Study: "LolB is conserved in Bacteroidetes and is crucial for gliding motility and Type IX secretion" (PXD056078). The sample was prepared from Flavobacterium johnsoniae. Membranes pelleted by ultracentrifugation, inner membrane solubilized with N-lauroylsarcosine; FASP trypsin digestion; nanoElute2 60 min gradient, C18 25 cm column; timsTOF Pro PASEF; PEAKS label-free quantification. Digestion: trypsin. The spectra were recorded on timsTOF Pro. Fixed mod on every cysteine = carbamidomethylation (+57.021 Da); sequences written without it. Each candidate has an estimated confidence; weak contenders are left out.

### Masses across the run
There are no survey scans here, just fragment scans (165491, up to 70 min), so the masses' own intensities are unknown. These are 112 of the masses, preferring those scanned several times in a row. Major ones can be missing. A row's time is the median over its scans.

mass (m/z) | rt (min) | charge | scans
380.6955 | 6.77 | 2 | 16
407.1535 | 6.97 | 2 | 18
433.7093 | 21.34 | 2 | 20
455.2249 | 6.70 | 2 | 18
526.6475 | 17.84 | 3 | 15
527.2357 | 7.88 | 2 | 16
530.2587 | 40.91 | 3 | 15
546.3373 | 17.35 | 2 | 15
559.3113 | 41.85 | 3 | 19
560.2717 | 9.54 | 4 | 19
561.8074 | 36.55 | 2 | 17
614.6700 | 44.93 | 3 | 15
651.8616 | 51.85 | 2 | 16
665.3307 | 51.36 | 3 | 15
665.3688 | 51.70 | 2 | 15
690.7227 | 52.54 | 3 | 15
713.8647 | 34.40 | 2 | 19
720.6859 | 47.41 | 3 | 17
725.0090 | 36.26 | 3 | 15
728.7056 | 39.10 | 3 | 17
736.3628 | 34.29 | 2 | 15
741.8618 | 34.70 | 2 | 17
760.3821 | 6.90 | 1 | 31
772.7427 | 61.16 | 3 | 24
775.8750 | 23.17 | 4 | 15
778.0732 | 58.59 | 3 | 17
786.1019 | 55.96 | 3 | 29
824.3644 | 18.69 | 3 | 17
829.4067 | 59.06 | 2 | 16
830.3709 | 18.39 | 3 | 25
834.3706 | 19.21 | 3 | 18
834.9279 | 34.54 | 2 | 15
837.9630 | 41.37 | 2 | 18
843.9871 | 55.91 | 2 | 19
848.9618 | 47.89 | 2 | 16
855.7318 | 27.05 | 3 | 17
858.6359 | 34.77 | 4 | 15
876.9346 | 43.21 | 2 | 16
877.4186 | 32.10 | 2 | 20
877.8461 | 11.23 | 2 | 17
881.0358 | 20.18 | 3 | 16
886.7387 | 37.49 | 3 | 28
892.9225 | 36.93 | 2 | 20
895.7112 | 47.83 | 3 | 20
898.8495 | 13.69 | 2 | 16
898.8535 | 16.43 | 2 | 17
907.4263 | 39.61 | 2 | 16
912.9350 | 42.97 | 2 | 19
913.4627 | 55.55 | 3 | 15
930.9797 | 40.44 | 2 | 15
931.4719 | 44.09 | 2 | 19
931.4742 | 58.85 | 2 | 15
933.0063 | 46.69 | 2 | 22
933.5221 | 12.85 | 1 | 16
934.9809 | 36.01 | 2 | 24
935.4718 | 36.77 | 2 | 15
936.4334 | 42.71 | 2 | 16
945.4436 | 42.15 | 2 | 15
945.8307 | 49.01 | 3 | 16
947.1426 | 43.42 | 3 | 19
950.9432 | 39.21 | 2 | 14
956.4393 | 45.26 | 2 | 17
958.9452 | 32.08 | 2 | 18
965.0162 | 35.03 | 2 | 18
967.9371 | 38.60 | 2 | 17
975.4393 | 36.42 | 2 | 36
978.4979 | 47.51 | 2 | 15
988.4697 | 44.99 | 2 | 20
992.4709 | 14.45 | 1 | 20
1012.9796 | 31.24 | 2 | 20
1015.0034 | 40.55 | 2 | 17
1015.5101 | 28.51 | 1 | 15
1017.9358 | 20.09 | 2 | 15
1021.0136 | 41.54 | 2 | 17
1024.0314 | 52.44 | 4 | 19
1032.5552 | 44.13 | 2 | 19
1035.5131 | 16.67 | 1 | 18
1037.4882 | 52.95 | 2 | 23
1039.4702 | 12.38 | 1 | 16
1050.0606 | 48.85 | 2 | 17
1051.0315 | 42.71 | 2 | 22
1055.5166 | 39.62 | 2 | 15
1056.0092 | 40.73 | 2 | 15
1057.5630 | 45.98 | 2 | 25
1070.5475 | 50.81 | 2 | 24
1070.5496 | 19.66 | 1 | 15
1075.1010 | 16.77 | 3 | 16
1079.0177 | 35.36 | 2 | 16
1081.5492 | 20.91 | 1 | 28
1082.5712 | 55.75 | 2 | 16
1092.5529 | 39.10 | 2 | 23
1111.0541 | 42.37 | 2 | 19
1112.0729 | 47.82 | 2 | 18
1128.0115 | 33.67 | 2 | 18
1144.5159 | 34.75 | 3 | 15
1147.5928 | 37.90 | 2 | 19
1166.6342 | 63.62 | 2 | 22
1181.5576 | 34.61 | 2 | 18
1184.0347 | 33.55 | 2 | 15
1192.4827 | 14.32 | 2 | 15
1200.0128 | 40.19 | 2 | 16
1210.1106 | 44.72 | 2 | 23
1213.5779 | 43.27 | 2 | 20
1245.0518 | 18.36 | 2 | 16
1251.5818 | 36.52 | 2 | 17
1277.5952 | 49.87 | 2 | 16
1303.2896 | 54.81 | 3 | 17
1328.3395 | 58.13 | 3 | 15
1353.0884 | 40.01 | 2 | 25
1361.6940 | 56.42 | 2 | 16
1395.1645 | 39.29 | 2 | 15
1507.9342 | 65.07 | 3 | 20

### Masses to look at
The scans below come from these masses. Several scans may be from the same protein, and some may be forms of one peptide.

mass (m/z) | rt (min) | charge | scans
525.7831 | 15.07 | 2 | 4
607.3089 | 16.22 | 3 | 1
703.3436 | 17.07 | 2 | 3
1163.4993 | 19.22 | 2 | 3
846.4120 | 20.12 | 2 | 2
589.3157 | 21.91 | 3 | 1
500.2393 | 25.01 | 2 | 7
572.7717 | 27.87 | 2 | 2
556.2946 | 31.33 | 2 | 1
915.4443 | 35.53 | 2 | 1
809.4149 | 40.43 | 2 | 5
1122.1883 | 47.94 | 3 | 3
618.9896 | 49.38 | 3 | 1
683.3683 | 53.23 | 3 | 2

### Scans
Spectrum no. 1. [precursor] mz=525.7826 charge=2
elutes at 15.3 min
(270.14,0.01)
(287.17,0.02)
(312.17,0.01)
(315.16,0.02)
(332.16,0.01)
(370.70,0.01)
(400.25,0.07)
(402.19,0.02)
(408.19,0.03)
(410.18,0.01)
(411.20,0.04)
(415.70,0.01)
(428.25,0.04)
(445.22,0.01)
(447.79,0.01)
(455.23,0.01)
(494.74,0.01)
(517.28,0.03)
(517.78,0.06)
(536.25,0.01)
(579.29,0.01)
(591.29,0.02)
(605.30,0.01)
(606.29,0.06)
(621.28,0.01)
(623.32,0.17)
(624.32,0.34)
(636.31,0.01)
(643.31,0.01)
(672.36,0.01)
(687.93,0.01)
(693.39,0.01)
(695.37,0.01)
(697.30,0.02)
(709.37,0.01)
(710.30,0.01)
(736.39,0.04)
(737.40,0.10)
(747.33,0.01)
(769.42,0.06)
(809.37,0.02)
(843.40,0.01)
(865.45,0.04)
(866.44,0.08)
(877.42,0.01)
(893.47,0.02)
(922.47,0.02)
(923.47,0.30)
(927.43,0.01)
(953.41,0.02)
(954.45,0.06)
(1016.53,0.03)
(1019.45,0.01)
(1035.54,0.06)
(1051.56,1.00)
Fragment matches: 623.32: y5 | 736.39: y6 | 865.45: y7 | 922.47: y8 | 428.25: b4 | 408.19: y3-NH3 | 605.30: y5-H2O | 606.29: y5-NH3 | 695.37: b7-H2O | 287.17: a3
Top candidate: KGEIPTSYR, 0.90
Protein: Uncharacterized membrane protein YccC (SAMN05444388_105274, A0A1M5P8F5)

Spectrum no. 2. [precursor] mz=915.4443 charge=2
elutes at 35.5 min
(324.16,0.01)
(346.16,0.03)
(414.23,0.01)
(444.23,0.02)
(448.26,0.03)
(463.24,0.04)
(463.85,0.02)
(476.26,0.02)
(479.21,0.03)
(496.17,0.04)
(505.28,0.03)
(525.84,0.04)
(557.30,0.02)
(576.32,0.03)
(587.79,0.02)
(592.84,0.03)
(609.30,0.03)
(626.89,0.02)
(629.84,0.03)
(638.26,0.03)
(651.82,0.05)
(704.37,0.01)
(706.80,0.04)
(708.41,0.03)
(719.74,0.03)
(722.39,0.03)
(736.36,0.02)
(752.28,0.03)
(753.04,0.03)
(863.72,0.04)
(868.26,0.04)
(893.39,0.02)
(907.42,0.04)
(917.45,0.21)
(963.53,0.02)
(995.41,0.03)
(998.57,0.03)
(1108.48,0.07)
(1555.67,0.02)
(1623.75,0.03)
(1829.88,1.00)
Fragment matches: 638.26: y5 | 752.28: y6 | 995.41: y8 | 1108.48: y9 | 476.26: b5 | 722.39: b7 | 346.16: y3-NH3 | 557.30: b6-H2O | 704.37: b7-H2O | 448.26: a5 | 1829.88: p
Top candidate: ISAGFVFIKDNCDSEK, 0.90
Protein: Uncharacterized protein (SAMN05444388_104378, A0A1M5N236)

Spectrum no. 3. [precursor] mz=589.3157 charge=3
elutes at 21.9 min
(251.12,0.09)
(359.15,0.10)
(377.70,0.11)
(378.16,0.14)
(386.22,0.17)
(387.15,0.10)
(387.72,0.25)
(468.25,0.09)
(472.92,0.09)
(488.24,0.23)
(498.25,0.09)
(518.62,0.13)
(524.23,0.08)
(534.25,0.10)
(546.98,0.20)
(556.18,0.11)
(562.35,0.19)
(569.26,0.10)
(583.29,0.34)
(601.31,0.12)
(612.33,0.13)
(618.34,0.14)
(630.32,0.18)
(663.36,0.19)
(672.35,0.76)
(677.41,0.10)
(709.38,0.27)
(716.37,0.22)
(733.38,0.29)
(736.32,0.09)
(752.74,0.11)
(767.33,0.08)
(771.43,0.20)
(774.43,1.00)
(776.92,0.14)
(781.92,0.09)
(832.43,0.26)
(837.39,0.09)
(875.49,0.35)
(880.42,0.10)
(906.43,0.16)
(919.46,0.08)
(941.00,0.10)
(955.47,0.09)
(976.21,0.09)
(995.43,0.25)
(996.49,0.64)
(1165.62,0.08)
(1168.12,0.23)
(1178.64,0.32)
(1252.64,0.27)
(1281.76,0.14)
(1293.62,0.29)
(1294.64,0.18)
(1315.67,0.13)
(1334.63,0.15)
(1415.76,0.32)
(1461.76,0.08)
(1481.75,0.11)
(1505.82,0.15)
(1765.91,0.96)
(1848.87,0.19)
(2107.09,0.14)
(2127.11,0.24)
Fragment matches: 618.34: y5 | 733.38: y6 | 832.43: y7 | 498.25: y8++ | 1165.62: y10 | 1415.76: y12 | 776.92: y13++ | 488.24: b4 | 601.31: b5 | 672.35: b6 | 771.43: b7 | 386.22: b7++ | 377.70: b7-NH3++ | 630.32: b11-NH3++
Top candidate: NVHHIAVYVDKDDLK, 0.99
Protein: Uncharacterized membrane protein YccC (SAMN05444388_105274, A0A1M5P8F5)

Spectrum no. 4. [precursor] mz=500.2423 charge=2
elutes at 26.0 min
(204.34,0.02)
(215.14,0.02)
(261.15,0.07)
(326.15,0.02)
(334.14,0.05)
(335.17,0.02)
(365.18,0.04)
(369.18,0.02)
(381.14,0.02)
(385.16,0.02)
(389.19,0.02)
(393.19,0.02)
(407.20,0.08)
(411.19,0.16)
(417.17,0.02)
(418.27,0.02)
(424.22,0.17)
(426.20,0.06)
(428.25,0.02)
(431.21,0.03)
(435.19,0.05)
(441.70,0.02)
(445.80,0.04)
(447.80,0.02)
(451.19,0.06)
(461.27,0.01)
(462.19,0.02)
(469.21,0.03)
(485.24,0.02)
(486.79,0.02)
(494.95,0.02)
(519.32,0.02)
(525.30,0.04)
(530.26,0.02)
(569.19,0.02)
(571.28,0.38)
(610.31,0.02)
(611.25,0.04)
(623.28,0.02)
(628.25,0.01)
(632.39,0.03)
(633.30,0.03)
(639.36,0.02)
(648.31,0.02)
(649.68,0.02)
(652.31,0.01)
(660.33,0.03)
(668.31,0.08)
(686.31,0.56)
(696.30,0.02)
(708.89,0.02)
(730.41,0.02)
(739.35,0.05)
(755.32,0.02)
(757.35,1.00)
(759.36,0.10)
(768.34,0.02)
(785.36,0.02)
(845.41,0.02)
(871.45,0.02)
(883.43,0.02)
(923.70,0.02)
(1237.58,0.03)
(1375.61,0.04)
Fragment matches: 261.15: y2 | 424.22: y3 | 571.28: y4 | 686.31: y5 | 757.35: y6 | 407.20: y3-NH3 | 668.31: y5-H2O | 411.19: b4-H2O | 215.14: a2 | 334.14: ADF internal
Top candidate: EIADFYNK, 0.99
Protein: Uncharacterized membrane protein YccC (SAMN05444388_105274, A0A1M5P8F5)

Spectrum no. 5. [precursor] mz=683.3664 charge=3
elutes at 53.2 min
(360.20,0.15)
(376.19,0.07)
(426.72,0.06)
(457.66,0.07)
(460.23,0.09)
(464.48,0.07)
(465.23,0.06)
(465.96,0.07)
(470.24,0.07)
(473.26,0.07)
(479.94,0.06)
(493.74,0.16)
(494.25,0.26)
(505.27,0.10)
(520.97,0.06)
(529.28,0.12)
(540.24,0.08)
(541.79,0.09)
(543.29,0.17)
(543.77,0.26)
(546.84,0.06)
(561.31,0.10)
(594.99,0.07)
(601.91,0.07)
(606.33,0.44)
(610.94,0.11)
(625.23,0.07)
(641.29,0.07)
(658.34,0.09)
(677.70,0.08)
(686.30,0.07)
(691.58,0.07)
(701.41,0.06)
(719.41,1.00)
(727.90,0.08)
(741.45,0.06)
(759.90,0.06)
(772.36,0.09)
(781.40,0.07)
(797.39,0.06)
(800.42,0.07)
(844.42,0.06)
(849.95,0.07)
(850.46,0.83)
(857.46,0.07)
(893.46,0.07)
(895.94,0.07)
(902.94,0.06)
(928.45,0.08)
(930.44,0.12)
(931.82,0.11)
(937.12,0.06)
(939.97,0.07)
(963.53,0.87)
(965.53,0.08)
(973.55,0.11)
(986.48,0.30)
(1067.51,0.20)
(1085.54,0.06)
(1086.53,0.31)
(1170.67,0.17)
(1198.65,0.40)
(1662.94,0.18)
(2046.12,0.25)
Fragment matches: 606.33: y5 | 719.41: y6 | 360.20: y6++ | 850.46: y7 | 963.53: y8 | 658.34: b6 | 800.42: b8 | 465.23: b9++ | 986.48: b10 | 493.74: b10++ | 1085.54: b11 | 543.29: b11++ | 1198.65: b12 | 701.41: y6-H2O | 473.26: y8-H2O++ | 677.70: p-NH3+++
Top candidate: TLGKEEAAEGVLMLTNMLK, 0.90
Protein: Uncharacterized membrane protein YccC (SAMN05444388_105274, A0A1M5P8F5)

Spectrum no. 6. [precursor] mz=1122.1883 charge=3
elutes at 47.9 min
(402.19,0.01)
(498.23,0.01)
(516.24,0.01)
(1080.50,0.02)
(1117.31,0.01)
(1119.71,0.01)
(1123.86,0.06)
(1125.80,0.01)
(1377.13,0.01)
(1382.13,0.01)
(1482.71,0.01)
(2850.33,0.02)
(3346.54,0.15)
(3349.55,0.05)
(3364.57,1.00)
Fragment matches: -
Top candidate: not identified

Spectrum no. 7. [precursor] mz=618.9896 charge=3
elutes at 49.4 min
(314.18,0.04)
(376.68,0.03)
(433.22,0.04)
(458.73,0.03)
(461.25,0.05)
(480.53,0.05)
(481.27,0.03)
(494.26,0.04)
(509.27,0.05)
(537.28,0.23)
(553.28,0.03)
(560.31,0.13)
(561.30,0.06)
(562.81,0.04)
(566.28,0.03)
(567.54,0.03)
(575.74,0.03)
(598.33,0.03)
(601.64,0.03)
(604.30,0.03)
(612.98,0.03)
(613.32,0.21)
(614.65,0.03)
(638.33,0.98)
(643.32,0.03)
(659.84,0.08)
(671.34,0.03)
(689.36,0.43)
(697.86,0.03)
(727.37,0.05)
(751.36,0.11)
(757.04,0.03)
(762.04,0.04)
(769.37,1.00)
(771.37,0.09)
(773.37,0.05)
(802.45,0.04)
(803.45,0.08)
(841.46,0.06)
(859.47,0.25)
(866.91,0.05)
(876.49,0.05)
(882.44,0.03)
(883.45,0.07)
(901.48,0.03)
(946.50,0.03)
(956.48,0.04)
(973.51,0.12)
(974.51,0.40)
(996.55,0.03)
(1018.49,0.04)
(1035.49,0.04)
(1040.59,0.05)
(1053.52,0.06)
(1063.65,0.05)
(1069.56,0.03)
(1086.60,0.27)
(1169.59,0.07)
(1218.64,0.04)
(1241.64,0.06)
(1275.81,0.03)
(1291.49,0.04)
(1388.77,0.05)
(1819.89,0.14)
Fragment matches: 537.28: y4 | 638.33: y5 | 769.37: y6 | 882.44: y7 | 1053.52: y9 | 697.86: y12++ | 314.18: b3 | 461.25: b4 | 560.31: b5 | 689.36: b6 | 802.45: b7 | 859.47: b8 | 973.51: b9 | 1086.60: b10 | 659.84: b12++ | 433.22: y3-NH3 | 751.36: y6-H2O | 376.68: y6-NH3++ | 1035.49: y9-H2O | 671.34: b6-H2O | 841.46: b8-H2O | 956.48: b9-NH3 | 1069.56: b10-NH3 | 612.98: p-H2O+++ | 613.32: p-NH3+++
Top candidate: KNAFVEIGNLMTSFQR, 0.99
Protein: Uncharacterized membrane protein YccC (SAMN05444388_105274, A0A1M5P8F5)

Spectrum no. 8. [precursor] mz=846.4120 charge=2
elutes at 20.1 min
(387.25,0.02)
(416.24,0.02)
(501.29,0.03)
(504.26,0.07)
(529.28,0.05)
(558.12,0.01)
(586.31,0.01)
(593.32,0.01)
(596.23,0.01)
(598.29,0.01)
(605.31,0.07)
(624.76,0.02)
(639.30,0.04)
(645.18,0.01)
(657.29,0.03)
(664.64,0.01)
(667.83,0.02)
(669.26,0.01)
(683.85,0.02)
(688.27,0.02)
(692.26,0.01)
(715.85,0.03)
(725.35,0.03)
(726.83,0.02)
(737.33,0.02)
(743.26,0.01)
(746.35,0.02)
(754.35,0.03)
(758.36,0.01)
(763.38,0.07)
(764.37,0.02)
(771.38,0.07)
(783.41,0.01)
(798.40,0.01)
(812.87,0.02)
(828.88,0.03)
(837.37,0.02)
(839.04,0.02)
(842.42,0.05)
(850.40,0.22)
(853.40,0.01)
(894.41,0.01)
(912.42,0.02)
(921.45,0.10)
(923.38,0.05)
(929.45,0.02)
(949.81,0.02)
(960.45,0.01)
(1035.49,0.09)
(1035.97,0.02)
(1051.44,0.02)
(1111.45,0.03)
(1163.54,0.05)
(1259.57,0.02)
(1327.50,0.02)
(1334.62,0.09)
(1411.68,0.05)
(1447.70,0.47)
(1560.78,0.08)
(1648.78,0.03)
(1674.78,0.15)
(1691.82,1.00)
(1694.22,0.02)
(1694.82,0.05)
Fragment matches: 504.26: y4 | 605.31: y5 | 763.38: y7 | 850.40: y8 | 921.45: y9 | 1035.49: y10 | 1163.54: y11 | 639.30: y12++ | 1334.62: y13 | 1447.70: y14 | 1560.78: y15 | 529.28: b5 | 771.38: b7 | 842.42: b8 | 929.45: b9 | 746.35: y7-NH3 | 1259.57: y12-H2O | 754.35: b7-NH3 | 912.42: b9-NH3 | 501.29: a5 | 1691.82: p
Top candidate: MLIGNQNASGTTSQNR, 0.99
Protein: Uncharacterized membrane protein YccC (SAMN05444388_105274, A0A1M5P8F5)

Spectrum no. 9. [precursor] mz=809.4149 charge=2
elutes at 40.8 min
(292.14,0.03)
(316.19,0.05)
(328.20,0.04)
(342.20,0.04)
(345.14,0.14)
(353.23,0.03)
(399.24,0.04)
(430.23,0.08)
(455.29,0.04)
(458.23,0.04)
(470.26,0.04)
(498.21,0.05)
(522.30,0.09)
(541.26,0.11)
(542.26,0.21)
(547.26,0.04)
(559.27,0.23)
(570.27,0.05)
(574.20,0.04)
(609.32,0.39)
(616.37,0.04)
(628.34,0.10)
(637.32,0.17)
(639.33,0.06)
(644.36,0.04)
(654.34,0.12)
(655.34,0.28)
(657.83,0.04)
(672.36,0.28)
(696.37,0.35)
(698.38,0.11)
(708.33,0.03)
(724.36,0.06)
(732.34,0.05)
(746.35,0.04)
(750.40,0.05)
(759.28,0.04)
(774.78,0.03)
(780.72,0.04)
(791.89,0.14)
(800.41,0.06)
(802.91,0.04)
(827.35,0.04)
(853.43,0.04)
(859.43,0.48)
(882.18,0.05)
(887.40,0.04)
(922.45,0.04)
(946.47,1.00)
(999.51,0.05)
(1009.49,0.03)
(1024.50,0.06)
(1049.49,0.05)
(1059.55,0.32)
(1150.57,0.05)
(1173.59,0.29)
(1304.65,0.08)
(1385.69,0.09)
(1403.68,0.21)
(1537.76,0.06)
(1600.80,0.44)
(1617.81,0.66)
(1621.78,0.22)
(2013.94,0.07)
Fragment matches: 522.30: y4 | 696.37: y6 | 859.43: y7 | 946.47: y8 | 1059.55: y9 | 1173.59: y10 | 1403.68: y12 | 316.19: b3 | 559.27: b5 | 672.36: b6 | 922.45: b8 | 1009.49: b9 | 1385.69: y12-H2O | 541.26: b5-H2O | 654.34: b6-H2O | 655.34: b6-NH3 | 800.41: p-H2O++ | 1617.81: p | 345.14: TEN internal | 458.23: LTEN internal
Top candidate: TLTENLSYSSSIFR, 0.99
Protein: Uncharacterized membrane protein YccC (SAMN05444388_105274, A0A1M5P8F5)

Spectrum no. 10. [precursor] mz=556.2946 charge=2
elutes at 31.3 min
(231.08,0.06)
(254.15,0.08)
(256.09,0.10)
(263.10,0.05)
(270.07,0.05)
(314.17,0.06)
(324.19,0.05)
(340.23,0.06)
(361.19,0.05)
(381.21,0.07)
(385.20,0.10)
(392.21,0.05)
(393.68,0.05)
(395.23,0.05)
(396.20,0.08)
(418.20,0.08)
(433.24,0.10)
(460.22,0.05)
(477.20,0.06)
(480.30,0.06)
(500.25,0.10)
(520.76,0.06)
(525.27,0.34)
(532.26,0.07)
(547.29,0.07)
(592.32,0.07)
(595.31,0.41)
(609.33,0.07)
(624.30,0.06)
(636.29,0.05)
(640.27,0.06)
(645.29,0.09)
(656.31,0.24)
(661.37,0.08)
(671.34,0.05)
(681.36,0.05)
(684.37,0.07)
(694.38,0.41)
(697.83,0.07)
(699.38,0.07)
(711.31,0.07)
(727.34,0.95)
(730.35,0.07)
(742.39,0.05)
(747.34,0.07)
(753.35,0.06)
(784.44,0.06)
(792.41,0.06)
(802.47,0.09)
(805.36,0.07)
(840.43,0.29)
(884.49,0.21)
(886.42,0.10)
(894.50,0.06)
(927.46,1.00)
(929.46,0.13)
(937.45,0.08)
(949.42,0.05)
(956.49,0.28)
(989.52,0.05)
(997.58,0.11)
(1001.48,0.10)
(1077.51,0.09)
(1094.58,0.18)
Fragment matches: 525.27: y4 | 656.31: y5 | 727.34: y6 | 840.43: y7 | 927.46: y8 | 254.15: b3-H2O | 547.29: p-H2O++
Top candidate: ALSLAMQSYK, 0.99
Protein: Uncharacterized membrane protein YccC (SAMN05444388_105274, A0A1M5P8F5)

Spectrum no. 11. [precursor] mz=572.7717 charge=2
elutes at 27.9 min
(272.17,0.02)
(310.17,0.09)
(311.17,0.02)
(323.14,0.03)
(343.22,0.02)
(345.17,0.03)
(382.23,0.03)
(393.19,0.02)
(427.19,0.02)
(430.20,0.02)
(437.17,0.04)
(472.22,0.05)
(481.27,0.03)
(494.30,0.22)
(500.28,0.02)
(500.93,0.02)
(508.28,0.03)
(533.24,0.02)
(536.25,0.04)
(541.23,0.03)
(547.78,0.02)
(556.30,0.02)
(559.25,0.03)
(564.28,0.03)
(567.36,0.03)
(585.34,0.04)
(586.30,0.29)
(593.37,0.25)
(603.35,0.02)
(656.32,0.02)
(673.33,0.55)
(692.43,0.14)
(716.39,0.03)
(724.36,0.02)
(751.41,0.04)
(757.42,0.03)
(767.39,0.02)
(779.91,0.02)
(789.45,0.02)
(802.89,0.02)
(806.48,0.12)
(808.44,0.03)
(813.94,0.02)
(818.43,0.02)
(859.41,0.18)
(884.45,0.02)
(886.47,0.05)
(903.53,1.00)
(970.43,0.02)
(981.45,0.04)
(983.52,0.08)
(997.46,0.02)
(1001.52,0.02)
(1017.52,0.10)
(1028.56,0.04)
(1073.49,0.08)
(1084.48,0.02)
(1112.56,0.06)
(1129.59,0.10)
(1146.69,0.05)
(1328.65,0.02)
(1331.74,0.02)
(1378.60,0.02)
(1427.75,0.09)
Fragment matches: 586.30: y5 | 673.33: y6 | 859.41: y7 | 430.20: y7++ | 472.22: b4 | 559.25: b5 | 970.43: b9
Top candidate: GDLWSPEANR, 0.90
Protein: Uncharacterized membrane protein YccC (SAMN05444388_105274, A0A1M5P8F5)

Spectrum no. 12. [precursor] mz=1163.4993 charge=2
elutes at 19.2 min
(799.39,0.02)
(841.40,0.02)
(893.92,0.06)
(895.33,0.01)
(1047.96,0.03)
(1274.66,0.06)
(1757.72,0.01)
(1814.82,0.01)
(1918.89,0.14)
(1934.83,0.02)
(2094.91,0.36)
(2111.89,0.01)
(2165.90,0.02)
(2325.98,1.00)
Fragment matches: -
Top candidate: unidentified

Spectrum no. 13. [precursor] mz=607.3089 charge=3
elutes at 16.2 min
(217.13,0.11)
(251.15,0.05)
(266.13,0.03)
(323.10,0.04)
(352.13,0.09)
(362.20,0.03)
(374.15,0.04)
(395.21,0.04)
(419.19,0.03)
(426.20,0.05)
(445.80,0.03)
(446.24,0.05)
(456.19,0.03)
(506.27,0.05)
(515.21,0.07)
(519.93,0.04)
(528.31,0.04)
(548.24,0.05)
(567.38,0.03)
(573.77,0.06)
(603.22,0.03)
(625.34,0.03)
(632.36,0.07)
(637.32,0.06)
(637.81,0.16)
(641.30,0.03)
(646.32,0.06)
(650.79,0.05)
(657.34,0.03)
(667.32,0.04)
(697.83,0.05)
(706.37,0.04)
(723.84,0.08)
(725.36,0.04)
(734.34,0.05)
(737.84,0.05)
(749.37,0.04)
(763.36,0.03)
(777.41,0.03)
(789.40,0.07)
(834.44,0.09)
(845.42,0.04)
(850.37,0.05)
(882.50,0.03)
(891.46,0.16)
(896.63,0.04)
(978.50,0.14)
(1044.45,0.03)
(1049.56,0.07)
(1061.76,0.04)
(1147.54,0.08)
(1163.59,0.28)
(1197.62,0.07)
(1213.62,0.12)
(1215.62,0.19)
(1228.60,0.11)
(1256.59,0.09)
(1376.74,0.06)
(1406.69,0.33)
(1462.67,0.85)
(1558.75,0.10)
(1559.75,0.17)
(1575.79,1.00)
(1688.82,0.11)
Relative to scan 8, the neutral mass is about 128.10 Da heavier. Shifted by that mass: that scan's y4 to 632.36 (y5 here), y7 to 891.46 (y8 here), y8 to 978.50 (y9 here), y10 to 1163.59 (y11 here), y14 to 1575.79 (y15 here).
Fragment matches: 632.36: y5 | 834.44: y7 | 891.46: y8 | 978.50: y9 | 1163.59: y11 | 646.32: y12++ | 1462.67: y14 | 1575.79: y15 | 657.34: b6 | 573.77: y11-NH3++ | 637.32: y12-H2O++ | 637.81: y12-NH3++ | 1558.75: y15-NH3 | 217.13: a2 | 1559.75: y15-NH3 iso1
Top candidate: MLIGNQNASGTTSQNRK, 0.99
Protein: Uncharacterized membrane protein YccC (SAMN05444388_105274, A0A1M5P8F5)

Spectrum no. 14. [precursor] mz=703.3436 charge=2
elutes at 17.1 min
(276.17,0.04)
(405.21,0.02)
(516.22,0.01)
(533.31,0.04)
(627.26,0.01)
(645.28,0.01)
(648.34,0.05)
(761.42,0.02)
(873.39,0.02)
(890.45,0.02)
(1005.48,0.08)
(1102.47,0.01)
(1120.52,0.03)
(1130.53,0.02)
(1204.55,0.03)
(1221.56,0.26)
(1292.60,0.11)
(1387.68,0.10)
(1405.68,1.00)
Fragment matches: 276.17: y2 | 405.21: y3 | 533.31: y4 | 648.34: y5 | 761.42: y6 | 890.45: y7 | 1005.48: y8 | 1120.52: y9 | 1221.56: y10 | 1292.60: y11 | 645.28: b6 | 873.39: b8 | 1130.53: b10 | 1204.55: y10-NH3 | 627.26: b6-H2O | 1405.68: p
Top candidate: LATDDELDKETR, 0.99
Protein: Uncharacterized membrane protein YccC (SAMN05444388_105274, A0A1M5P8F5)

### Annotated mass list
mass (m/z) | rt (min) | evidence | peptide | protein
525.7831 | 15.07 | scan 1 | KGEIPTSYR | Uncharacterized membrane protein YccC (A0A1M5P8F5)
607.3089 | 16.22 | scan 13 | MLIGNQNASGTTSQNRK | Uncharacterized membrane protein YccC (A0A1M5P8F5)
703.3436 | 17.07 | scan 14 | LATDDELDKETR | Uncharacterized membrane protein YccC (A0A1M5P8F5)
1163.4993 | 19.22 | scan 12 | unknown | -
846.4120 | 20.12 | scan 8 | MLIGNQNASGTTSQNR | Uncharacterized membrane protein YccC (A0A1M5P8F5)
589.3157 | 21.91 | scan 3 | NVHHIAVYVDKDDLK | Uncharacterized membrane protein YccC (A0A1M5P8F5)
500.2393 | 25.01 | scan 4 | EIADFYNK | Uncharacterized membrane protein YccC (A0A1M5P8F5)
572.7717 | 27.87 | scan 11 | GDLWSPEANR | Uncharacterized membrane protein YccC (A0A1M5P8F5)
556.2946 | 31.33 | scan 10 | ALSLAMQSYK | Uncharacterized membrane protein YccC (A0A1M5P8F5)
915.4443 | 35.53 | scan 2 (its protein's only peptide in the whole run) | ISAGFVFIKDNCDSEK | Uncharacterized protein (A0A1M5N236) (rests on one peptide)
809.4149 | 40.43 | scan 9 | TLTENLSYSSSIFR | Uncharacterized membrane protein YccC (A0A1M5P8F5)
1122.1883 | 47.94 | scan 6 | unknown | -
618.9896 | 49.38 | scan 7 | KNAFVEIGNLMTSFQR | Uncharacterized membrane protein YccC (A0A1M5P8F5)
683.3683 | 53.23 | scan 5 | TLGKEEAAEGVLMLTNMLK | Uncharacterized membrane protein YccC (A0A1M5P8F5)

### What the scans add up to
- Scans 1, 3, 4, 5, 7, 8, 9, 10, 11, 13 and 14: 11 peptides of Uncharacterized membrane protein YccC (SAMN05444388_105274, A0A1M5P8F5). These scans cover residues 184-193, 217-233, 289-303, 319-337, 352-361, 382-395, 560-576, 580-595 and 692-703 of its 740 residues.